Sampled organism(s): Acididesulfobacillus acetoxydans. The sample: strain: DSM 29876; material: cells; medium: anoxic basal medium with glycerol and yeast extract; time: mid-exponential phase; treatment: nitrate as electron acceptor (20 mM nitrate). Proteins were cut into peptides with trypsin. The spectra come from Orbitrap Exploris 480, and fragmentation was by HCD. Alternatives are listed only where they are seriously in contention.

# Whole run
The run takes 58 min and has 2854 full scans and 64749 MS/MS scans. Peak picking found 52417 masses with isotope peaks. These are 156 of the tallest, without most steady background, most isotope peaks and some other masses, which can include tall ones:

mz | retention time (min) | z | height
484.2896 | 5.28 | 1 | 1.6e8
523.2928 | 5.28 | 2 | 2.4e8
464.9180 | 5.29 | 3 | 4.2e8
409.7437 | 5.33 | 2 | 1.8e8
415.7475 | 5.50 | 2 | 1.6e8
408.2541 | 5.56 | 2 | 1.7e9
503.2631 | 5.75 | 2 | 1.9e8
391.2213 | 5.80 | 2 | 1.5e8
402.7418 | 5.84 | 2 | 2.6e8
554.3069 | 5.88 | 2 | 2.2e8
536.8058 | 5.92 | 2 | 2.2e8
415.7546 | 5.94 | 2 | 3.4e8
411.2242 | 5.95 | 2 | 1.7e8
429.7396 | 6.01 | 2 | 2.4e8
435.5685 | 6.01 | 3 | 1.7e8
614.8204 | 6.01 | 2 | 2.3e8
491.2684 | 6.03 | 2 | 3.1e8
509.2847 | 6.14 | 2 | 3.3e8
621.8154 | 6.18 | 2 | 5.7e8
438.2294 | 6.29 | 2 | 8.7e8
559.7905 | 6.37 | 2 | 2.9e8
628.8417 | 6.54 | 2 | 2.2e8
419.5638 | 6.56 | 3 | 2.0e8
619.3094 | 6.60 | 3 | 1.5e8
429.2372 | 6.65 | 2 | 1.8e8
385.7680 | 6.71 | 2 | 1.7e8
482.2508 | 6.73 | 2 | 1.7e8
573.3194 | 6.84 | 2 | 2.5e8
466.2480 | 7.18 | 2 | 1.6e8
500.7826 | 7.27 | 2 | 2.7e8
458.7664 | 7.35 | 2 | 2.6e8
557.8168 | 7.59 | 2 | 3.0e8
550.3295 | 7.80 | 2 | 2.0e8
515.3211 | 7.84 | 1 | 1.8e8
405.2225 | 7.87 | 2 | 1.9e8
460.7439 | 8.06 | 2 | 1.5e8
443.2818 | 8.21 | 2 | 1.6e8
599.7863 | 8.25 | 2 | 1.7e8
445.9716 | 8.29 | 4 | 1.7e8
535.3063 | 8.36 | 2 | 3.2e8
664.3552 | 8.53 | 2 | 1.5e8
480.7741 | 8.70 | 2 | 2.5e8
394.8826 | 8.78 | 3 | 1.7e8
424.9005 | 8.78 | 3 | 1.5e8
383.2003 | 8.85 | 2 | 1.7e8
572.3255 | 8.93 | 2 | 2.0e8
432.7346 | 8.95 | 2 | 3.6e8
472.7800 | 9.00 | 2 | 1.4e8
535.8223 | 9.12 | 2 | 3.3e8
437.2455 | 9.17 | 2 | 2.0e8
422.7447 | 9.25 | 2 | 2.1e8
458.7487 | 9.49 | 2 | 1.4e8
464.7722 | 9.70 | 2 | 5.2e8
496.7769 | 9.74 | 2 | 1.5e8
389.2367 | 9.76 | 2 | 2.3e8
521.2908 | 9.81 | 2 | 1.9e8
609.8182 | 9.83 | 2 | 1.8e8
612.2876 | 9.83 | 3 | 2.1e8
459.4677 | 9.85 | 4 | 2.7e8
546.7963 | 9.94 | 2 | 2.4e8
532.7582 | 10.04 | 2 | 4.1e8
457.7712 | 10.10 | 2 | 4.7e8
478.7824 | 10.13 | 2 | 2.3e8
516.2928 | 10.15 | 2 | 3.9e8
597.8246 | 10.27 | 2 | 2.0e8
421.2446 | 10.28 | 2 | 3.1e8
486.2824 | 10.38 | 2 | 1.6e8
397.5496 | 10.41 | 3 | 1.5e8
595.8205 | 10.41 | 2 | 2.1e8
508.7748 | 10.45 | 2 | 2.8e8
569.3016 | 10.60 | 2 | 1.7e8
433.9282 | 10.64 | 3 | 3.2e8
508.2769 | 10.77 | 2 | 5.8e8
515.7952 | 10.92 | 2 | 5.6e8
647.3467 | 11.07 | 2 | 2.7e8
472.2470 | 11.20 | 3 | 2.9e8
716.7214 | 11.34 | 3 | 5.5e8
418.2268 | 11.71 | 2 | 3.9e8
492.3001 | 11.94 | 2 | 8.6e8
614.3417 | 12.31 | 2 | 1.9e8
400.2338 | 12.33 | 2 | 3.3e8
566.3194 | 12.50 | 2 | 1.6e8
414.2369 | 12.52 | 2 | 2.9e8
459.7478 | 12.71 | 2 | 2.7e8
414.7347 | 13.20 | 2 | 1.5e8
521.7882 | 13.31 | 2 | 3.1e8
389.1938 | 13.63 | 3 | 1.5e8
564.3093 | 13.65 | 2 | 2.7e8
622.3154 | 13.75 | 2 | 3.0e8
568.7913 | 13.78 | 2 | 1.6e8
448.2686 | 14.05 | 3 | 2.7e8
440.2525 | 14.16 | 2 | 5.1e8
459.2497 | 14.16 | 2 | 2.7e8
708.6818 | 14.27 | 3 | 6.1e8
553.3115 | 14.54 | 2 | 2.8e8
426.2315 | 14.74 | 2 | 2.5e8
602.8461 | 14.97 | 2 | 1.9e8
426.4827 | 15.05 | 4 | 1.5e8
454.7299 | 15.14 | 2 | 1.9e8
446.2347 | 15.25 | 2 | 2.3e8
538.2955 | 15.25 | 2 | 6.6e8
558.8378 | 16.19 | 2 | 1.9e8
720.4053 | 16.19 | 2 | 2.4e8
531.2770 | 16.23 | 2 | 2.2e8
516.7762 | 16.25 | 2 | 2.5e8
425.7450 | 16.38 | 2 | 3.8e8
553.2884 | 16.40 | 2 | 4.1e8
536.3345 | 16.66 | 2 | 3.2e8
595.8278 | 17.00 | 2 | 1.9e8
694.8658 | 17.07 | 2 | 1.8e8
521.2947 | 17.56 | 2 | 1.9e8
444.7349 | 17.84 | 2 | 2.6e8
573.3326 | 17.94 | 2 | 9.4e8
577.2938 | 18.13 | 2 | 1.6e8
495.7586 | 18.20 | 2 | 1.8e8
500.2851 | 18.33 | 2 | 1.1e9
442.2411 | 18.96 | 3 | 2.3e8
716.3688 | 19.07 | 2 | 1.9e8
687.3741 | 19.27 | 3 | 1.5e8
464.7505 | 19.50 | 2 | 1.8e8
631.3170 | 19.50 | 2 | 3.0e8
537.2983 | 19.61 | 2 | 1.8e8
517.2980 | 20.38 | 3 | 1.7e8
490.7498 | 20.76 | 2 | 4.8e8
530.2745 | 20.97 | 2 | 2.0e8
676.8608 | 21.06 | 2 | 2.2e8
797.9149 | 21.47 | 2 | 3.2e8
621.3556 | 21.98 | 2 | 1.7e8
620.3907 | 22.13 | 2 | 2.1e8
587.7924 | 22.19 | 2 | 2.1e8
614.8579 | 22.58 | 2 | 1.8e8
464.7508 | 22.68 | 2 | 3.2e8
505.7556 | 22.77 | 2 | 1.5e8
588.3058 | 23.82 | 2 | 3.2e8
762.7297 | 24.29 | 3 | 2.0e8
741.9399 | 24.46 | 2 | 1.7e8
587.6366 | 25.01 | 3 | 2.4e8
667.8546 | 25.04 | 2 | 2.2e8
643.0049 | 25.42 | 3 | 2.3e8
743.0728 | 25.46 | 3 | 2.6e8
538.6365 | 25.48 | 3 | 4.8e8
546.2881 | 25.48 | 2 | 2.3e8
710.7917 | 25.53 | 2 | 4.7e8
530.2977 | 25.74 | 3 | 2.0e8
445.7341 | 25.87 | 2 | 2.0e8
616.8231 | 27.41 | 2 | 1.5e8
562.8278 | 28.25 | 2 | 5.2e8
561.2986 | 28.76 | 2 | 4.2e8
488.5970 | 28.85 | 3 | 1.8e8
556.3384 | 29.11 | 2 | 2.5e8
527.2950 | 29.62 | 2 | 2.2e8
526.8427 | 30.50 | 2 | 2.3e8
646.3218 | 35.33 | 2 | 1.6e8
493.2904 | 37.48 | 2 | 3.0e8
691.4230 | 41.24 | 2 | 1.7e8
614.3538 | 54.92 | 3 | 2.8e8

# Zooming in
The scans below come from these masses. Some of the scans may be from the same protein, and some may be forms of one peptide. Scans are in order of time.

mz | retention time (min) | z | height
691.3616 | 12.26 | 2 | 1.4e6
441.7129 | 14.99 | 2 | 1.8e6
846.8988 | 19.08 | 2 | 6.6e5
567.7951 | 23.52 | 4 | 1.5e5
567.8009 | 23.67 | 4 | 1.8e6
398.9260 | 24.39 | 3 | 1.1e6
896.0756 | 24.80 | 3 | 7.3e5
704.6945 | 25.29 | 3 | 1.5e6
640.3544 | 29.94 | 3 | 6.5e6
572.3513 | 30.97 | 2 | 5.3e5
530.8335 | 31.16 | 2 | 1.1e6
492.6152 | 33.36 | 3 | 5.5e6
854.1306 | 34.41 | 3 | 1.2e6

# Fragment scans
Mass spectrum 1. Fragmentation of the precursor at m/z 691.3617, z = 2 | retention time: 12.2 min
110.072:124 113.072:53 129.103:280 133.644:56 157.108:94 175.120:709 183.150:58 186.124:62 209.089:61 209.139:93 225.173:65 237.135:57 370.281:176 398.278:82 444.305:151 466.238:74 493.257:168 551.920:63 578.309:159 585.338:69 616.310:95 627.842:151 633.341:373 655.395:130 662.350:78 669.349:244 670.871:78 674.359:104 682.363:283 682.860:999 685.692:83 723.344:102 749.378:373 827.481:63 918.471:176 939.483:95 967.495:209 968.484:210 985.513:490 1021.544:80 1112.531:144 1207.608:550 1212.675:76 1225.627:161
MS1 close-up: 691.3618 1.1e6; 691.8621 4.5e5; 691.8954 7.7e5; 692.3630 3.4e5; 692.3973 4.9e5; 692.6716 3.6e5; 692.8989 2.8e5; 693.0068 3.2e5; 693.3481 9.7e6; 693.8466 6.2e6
Suggested sequence: RIFTDSTTVADR, probability 0.99
From: Glycosyl transferase, family 1 (DEACI_0195, A0A8S0W677)
Ion assignments:
y1-H2O 157.11
y1 175.12
b5-NH3 616.31
b5 633.34
y6 662.35
precursor-H2O++ 682.36
precursor-NH3++ 682.86
y7 749.38
b9 1021.54
y10 1112.53
b11 1207.61
y11 1225.63
Likely co-fragmented peptide: KVGIPEAEDRIR [z=2] - b4 398.28, y3 444.31, b9 939.48, y8 985.51

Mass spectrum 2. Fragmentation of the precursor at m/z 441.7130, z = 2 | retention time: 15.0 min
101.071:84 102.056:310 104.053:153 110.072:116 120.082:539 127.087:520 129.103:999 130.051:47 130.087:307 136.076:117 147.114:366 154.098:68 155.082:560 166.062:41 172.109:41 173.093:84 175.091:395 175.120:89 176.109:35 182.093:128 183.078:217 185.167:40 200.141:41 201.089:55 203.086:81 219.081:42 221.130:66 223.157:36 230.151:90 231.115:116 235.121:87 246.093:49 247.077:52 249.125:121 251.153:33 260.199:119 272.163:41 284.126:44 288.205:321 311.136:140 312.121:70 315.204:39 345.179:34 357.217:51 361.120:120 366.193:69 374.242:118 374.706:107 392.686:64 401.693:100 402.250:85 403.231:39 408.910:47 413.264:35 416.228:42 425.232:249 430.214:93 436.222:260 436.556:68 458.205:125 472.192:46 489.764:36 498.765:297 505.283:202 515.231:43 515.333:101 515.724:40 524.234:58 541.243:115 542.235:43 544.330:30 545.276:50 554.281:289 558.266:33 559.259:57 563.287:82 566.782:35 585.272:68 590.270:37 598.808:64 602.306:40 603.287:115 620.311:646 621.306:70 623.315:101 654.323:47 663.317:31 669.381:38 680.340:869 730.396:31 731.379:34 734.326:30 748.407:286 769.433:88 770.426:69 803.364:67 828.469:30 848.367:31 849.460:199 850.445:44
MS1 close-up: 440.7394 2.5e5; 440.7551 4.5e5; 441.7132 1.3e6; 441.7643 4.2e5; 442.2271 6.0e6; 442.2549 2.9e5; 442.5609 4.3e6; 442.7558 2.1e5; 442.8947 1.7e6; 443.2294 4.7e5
Suggested sequence: AMGGYDLR, probability 0.98
From: Molybdopterin molybdenumtransferase (DEACI_1417, A0A8S0W7T0)
Ion assignments:
M immonium 104.05
Y immonium 136.08
a2 175.09
y1 175.12
b2 203.09
y2 288.21
y3 403.23
y5 623.32
y6-NH3 663.32
y6 680.34
Likely co-fragmented peptide: QAEFTKDMNLK [z=3] - y1 147.11, y2 260.20, y3 374.24, y4 505.28, y5 620.31, y6 748.41

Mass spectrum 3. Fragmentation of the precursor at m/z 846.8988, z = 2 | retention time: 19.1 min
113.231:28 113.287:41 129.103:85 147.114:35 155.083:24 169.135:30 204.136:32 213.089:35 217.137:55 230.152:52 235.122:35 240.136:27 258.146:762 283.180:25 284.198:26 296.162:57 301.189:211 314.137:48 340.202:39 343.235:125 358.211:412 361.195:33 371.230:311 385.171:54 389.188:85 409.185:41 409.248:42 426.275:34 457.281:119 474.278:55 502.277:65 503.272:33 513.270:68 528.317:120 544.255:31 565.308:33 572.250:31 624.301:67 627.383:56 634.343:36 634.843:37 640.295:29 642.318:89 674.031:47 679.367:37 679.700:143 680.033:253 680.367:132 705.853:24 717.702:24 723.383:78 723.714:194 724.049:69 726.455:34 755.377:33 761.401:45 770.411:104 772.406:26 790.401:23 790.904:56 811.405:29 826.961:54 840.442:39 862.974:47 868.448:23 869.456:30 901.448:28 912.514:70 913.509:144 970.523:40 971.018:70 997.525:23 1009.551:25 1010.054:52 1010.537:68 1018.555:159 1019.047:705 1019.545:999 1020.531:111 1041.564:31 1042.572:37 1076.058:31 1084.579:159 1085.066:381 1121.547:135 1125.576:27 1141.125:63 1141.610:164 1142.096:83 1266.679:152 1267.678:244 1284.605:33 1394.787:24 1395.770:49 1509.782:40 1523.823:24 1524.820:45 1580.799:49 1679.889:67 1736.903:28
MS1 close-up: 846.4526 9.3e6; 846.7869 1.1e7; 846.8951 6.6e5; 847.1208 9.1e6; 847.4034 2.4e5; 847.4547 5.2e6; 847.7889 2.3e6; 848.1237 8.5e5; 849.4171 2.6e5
Suggested sequence: SSPHYPAAAMDGYAVR, probability 0.60
From: Molybdopterin molybdenumtransferase (DEACI_1417, A0A8S0W7T0), if the peptide is right
Ion assignments:
b4 409.19
a5 544.26
y5 565.31
b5 572.25
y11 1121.55
y12 1284.61
Likely co-fragmented peptide: SGIIMPDTAKEKPQEGEVVAVGPGK [z=3] - y1 147.11, y2 204.14, b3 258.15, y3 301.19, y4 358.21, b4 371.23, y5 457.28, y6 528.32, y7 627.38, y8 726.46, y10 912.51, y11 1041.56, y13 1266.68, y15 1523.82

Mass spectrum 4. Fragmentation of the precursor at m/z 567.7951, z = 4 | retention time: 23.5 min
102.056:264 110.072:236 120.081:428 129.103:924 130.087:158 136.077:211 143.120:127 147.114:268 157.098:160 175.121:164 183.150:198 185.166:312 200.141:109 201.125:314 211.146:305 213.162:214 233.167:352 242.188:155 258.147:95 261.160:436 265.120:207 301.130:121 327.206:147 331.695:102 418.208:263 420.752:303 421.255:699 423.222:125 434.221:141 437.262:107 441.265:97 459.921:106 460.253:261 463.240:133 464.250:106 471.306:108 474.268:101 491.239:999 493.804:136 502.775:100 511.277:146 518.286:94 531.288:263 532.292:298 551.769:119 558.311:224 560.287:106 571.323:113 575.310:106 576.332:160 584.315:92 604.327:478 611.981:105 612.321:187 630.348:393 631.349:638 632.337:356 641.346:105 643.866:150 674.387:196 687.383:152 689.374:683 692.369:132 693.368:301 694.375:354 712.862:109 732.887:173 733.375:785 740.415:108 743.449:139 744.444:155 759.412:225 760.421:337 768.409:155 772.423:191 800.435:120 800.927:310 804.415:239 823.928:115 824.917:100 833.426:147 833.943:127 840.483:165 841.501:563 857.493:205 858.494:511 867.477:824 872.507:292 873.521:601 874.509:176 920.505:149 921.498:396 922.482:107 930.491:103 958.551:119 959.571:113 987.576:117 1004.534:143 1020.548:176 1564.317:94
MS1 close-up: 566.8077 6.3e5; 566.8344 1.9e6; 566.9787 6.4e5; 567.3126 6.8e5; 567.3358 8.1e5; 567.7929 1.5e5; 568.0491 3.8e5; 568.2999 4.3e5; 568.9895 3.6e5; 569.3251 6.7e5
Suggested sequence: RYNGIEASPLYHPPLHFEK, probability 0.99
From: Glycosyl transferase, family 1 (DEACI_0195, A0A8S0W677)
Ion assignments:
E immonium 102.06
H immonium 110.07
F immonium 120.08
y1-H2O 129.10
y1-NH3 130.09
Y immonium 136.08
y1 147.11
y2-H2O 258.15
y3 423.22
b3 434.22
y11+++ 459.92
b4 491.24
y8++ 502.78
y4 560.29
y9-H2O++ 575.31
a5 576.33
y9++ 584.32
b5 604.33
y16+++ 612.32
y10-NH3++ 632.34
y11++ 689.37
y12++ 732.89
b6 733.38
y13-H2O++ 759.41
y13++ 768.41
b7 804.42
y14-H2O++ 823.93
y7 867.48
y8 1004.53

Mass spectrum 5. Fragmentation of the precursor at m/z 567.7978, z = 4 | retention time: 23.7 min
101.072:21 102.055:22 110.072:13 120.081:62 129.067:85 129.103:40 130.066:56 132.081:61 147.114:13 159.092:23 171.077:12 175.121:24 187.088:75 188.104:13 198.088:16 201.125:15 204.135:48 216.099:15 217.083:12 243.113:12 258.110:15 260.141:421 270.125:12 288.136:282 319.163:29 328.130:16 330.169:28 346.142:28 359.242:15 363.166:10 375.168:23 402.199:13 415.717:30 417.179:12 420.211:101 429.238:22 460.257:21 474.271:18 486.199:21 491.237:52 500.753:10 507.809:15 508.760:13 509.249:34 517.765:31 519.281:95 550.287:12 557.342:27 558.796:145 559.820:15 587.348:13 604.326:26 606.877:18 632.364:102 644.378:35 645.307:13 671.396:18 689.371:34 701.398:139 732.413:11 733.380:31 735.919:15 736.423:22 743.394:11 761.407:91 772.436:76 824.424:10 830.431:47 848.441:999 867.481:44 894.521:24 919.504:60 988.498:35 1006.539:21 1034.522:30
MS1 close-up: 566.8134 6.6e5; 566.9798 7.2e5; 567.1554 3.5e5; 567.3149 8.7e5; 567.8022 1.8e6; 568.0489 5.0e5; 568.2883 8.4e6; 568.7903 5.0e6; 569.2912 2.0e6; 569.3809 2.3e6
The same precursor as scan 4 and at about the same time. The peaks in common include that scan's b4, b5, b6, y1, y7 and y11++.
Suggested sequence: RYNGIEASPLYHPPLHFEK, probability 0.90
From: Glycosyl transferase, family 1 (DEACI_0195, A0A8S0W677)
Ion assignments:
E immonium 102.06
H immonium 110.07
F immonium 120.08
y1-H2O 129.10
y2-NH3++ 130.07
y1 147.11
b4 491.24
b5 604.33
y11++ 689.37
b6 733.38
y14-NH3++ 824.42
y7 867.48
b9 988.50
Likely co-fragmented peptide: TWSELVTDGK [z=2] - y2 204.14, b2 288.14, y3 319.16, b3 375.17, y4 420.21, y5 519.28, y6 632.36, y7 761.41, y8 848.44, y9 1034.52

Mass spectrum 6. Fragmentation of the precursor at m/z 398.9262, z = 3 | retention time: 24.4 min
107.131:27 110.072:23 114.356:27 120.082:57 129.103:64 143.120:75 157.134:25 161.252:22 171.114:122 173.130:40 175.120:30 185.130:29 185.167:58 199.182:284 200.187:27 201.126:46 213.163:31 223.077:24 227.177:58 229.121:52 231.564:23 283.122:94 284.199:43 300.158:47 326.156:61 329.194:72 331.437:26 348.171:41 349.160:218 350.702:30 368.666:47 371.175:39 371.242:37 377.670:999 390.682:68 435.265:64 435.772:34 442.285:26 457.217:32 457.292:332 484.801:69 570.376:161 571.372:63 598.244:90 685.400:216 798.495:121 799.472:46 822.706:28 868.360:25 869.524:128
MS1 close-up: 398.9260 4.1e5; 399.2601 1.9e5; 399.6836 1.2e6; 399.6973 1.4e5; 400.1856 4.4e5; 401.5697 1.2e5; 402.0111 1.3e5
Suggested sequence: IIVALDLPGRK, probability 0.99
From: Orotidine 5'-phosphate decarboxylase (pyrF, A0A8S0VYB1)
Ion assignments:
y1-H2O 129.10
a2 199.18
a2 iso1 200.19
b2 227.18
internal-IVA 284.20
internal-ALD 300.16
y8++ 435.27
y4 457.29
y9++ 484.80
y5 570.38
y6 685.40
y7 798.50
y8 869.52

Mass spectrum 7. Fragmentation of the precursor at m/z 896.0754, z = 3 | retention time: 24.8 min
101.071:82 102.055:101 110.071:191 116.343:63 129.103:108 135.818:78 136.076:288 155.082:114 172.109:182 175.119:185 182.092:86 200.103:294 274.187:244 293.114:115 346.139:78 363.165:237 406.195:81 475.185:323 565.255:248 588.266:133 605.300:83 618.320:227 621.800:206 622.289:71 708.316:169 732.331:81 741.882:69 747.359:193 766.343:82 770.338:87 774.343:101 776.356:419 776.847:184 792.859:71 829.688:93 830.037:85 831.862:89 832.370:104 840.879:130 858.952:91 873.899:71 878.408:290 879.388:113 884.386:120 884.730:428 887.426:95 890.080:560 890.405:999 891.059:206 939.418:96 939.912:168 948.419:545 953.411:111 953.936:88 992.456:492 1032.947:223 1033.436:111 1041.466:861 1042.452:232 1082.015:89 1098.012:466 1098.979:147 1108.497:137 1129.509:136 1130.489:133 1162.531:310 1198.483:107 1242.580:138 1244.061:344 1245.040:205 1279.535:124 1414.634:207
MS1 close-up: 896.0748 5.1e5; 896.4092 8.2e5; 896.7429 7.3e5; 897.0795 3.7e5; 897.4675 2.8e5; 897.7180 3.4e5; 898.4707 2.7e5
Suggested sequence: QAYELWNTEHGDLHNMESGAEVR, probability 0.99
From: Glycosyl transferase, family 1 (DEACI_0195, A0A8S0W677)
Ion assignments:
a1 101.07
E immonium 102.06
H immonium 110.07
Y immonium 136.08
a2 172.11
y1 175.12
b2-H2O 182.09
b2 200.10
y2 274.19
internal-YE 293.11
b3-NH3 346.14
b3 363.17
internal-YEL 406.20
b4-NH3 475.19
y10++ 565.26
b5-NH3 588.27
b5 605.30
y6 618.32
y11++ 621.80
y7 747.36
b13-H2O++ 770.34
b6-NH3 774.34
y14++ 776.36
y15-H2O++ 831.86
y15-NH3++ 832.37
y15++ 840.88
y8 878.41
precursor-H2O+++ 890.08
precursor-NH3+++ 890.41
y17-H2O++ 939.42
y17-NH3++ 939.91
y17++ 948.42
y9 992.46
y18-NH3++ 1032.95
y18++ 1041.47
y19++ 1098.01
y10 1129.51
y20++ 1162.53
b21-NH3++ 1198.48
y11 1242.58
y21++ 1244.06
y13 1414.63

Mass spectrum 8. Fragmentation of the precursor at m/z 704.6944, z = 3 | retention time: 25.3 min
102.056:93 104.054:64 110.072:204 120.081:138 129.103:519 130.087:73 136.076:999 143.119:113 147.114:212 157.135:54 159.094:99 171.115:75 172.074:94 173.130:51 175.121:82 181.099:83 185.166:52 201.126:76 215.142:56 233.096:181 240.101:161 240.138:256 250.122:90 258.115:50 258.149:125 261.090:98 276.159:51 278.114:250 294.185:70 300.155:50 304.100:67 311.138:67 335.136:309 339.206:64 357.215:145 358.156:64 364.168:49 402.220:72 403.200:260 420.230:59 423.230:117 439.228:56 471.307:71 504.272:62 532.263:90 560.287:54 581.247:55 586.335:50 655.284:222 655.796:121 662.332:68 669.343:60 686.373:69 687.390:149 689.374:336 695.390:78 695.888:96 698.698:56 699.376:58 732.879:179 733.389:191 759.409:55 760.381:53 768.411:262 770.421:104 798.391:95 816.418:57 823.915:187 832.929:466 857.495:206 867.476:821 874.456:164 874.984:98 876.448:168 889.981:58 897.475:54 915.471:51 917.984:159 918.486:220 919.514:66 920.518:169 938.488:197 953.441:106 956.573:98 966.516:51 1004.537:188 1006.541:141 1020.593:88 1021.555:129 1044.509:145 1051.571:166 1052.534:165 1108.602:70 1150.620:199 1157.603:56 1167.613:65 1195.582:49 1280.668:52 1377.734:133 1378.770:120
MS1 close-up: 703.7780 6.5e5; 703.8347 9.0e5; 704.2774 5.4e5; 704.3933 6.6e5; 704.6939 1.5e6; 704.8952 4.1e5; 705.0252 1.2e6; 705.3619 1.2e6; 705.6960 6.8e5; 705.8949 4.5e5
Against scan 4, the neutral mass is about 156.09 Da lighter. The peaks in common include scan 4's y1, y3, y4, y7, y8, y11++, y12++ and y13++.
Suggested sequence: YNGIEASPLYHPPLHFEK, probability 0.99
From: Glycosyl transferase, family 1 (DEACI_0195, A0A8S0W677)
Ion assignments:
E immonium 102.06
H immonium 110.07
F immonium 120.08
y1-H2O 129.10
y1-NH3 130.09
Y immonium 136.08
internal-GI-CO 143.12
y1 147.11
internal-GI 171.12
internal-NG 172.07
a2 250.12
y2-H2O 258.15
b2-NH3 261.09
y2 276.16
b2 278.11
internal-GIE 300.16
b3 335.14
y3 423.23
y4 560.29
y11++ 689.37
precursor-H2O+++ 698.70
y12++ 732.88
y13-H2O++ 759.41
y13++ 768.41
y6 770.42
y14-H2O++ 823.92
y14++ 832.93
y7 867.48
y16++ 917.98
y16++ iso1 918.49
y8 1004.54
y9 1167.61
y10 1280.67
y11 1377.73

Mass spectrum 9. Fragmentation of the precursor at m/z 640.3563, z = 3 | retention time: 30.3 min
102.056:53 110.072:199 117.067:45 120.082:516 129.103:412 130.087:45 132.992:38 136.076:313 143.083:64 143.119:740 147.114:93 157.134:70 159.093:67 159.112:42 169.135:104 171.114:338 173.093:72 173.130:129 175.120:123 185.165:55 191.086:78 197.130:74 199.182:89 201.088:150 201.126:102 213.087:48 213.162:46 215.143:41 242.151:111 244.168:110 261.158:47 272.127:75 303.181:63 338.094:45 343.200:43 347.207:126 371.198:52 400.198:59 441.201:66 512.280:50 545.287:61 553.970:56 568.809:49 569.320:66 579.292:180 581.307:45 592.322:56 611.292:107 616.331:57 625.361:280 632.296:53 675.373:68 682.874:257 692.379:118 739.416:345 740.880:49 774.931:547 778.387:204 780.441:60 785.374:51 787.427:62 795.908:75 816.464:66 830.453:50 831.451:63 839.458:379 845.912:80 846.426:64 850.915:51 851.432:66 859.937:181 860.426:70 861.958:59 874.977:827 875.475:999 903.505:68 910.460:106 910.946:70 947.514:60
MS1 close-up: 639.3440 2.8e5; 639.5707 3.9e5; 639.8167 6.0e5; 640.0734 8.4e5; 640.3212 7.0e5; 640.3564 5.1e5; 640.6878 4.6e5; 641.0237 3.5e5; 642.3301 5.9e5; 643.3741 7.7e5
Suggested sequence: GIAEAIDLLYNRKDTAR, probability 0.99
From: Glycosyl transferase, family 1 (DEACI_0195, A0A8S0W677)
Ion assignments:
E immonium 102.06
Y immonium 136.08
a2 143.12
b2 171.11
internal-TA 173.09
y1 175.12
internal-AE 201.09
b3 242.15
internal-AEA 272.13
a4 343.20
y3 347.21
b4 371.20
y8++ 512.28
y10++ 625.36
y11++ 682.87
y12++ 739.42
y13++ 774.93
y14-H2O++ 830.45
y14++ 839.46
y15++ 874.98
y15++ iso1 875.48

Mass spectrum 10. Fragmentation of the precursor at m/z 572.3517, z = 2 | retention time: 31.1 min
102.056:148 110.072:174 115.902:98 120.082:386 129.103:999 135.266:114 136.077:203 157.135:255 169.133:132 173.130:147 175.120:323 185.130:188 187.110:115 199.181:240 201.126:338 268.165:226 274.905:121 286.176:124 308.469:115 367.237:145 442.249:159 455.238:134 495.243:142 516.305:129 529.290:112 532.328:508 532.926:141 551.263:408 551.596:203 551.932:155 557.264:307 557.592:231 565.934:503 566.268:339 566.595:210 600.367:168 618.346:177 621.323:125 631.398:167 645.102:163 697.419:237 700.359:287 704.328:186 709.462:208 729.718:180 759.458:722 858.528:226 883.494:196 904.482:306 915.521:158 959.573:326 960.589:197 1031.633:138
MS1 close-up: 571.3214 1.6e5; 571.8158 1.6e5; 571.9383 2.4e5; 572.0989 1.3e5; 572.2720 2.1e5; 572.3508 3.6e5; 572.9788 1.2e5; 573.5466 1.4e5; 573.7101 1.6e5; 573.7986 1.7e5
Suggested sequence: IATVQVPFLR, probability 0.99
From: Glycosyl transferase, family 1 (DEACI_0195, A0A8S0W677)
Ion assignments:
F immonium 120.08
a2 157.14
y1 175.12
b2 185.13
b3-H2O 268.17
b3 286.18
b4-H2O 367.24
y4 532.33
y5 631.40
y6 759.46
y7 858.53
y8 959.57

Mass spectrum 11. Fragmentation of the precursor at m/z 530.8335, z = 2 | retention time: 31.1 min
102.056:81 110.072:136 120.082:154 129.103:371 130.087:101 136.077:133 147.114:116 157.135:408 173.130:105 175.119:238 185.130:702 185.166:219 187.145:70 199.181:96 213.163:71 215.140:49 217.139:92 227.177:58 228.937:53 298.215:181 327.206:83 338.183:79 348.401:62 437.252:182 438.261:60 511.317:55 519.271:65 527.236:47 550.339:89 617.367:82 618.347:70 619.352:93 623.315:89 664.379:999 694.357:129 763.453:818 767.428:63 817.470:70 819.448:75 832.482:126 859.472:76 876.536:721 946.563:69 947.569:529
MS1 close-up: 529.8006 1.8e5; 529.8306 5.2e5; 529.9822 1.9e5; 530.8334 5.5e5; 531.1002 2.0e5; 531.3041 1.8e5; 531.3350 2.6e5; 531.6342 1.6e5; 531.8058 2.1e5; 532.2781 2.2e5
Suggested sequence: IALVNLVYR, probability 0.99
From: Molybdopterin molybdenumtransferase (DEACI_1417, A0A8S0W7T0)
Ion assignments:
Y immonium 136.08
a2 157.14
y1 175.12
b2 185.13
internal-LV-CO 185.17
internal-LV 213.16
b3 298.22
internal-LVN 327.21
y2 338.18
y3 437.25
b5 511.32
y4 550.34
y5 664.38
y6 763.45
y7 876.54
y8 947.57

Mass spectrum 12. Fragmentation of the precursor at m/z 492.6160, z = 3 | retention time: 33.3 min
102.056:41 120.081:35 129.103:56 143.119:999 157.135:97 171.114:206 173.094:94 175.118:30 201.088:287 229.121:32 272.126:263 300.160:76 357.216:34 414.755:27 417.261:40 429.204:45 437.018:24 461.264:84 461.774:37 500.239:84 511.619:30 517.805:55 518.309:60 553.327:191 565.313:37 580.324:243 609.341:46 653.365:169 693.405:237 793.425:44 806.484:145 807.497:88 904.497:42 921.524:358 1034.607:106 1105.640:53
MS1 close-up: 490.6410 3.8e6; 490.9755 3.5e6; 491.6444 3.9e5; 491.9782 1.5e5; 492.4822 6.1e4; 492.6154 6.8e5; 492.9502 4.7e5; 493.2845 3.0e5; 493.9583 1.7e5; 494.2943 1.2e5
Against scan 9, the neutral mass is about 443.22 Da lighter. Recurring here: scan 9's b2. Shifted by that mass, divided by the ion's charge: scan 9's y11++ to 461.26 (y7++ here), y12++ to 517.81 (y8++ here), y13++ to 553.33 (y9++ here), y15++ to 653.37 (y11++ here).
Suggested sequence: GIAEAIDLLYNRK, probability 0.99
From: Glycosyl transferase, family 1 (DEACI_0195, A0A8S0W677)
Ion assignments:
E immonium 102.06
y1-H2O 129.10
a2 143.12
b2 171.11
internal-AE-CO 173.09
internal-AE 201.09
internal-ID 229.12
internal-AEA 272.13
internal-AID 300.16
y3 417.26
internal-EAID 429.20
y7++ 461.26
y8++ 517.81
y8++ iso1 518.31
y9++ 553.33
y4 580.32
y10-NH3++ 609.34
y11++ 653.37
y5 693.41
y6 806.48
y7-NH3 904.50
y7 921.52
y8 1034.61
y9 1105.64

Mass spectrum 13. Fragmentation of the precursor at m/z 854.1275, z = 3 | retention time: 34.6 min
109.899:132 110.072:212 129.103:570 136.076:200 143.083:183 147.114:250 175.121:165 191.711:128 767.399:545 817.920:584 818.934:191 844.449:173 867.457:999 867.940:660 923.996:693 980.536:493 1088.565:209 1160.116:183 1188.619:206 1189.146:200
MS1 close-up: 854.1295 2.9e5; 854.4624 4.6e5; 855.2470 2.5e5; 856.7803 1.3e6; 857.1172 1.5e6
Suggested sequence: ALGPDFLLVTPGIRPPGSAPDDQAR, probability 0.90
From: Orotidine 5'-phosphate decarboxylase (pyrF, A0A8S0VYB1)
Ion assignments:
y1 175.12
y15++ 767.40
y16++ 817.92
y17++ 867.46
y18++ 924.00
y19++ 980.54
y22++ 1160.12
y23++ 1188.62

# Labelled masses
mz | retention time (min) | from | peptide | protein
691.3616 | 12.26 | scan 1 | RIFTDSTTVADR | Glycosyl transferase, family 1 (A0A8S0W677)
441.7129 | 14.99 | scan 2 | AMGGYDLR | Molybdopterin molybdenumtransferase (A0A8S0W7T0)
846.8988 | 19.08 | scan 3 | SSPHYPAAAMDGYAVR (uncertain) | Molybdopterin molybdenumtransferase (A0A8S0W7T0), if the peptide is right
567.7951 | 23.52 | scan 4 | RYNGIEASPLYHPPLHFEK | Glycosyl transferase, family 1 (A0A8S0W677)
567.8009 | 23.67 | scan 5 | RYNGIEASPLYHPPLHFEK | Glycosyl transferase, family 1 (A0A8S0W677)
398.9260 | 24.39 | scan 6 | IIVALDLPGRK | pyrF
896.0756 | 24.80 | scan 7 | QAYELWNTEHGDLHNMESGAEVR | Glycosyl transferase, family 1 (A0A8S0W677)
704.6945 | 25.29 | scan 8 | YNGIEASPLYHPPLHFEK | Glycosyl transferase, family 1 (A0A8S0W677)
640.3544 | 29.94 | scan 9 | GIAEAIDLLYNRKDTAR | Glycosyl transferase, family 1 (A0A8S0W677)
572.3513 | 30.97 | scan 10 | IATVQVPFLR | Glycosyl transferase, family 1 (A0A8S0W677)
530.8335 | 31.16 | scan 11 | IALVNLVYR | Molybdopterin molybdenumtransferase (A0A8S0W7T0)
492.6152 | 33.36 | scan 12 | GIAEAIDLLYNRK | Glycosyl transferase, family 1 (A0A8S0W677)
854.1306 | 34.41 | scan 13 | ALGPDFLLVTPGIRPPGSAPDDQAR | pyrF

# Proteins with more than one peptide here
- Scans 1, 4, 5, 7, 8, 9, 10 and 12: 7 peptides of Glycosyl transferase, family 1 (DEACI_0195, A0A8S0W677). These scans cover residues 5-14, 98-120, 136-147, 150-168 and 304-320 of its 346 residues.
- Scans 2 and 11: 2 peptides of Molybdopterin molybdenumtransferase (DEACI_1417, A0A8S0W7T0). These scans cover residues 480-488 and 621-628 of its 643 residues. Scan 3 may belong here too.
- Scans 6 and 13: 2 peptides of Orotidine 5'-phosphate decarboxylase (pyrF, A0A8S0VYB1). These scans cover residues 12-22 and 178-202 of its 241 residues.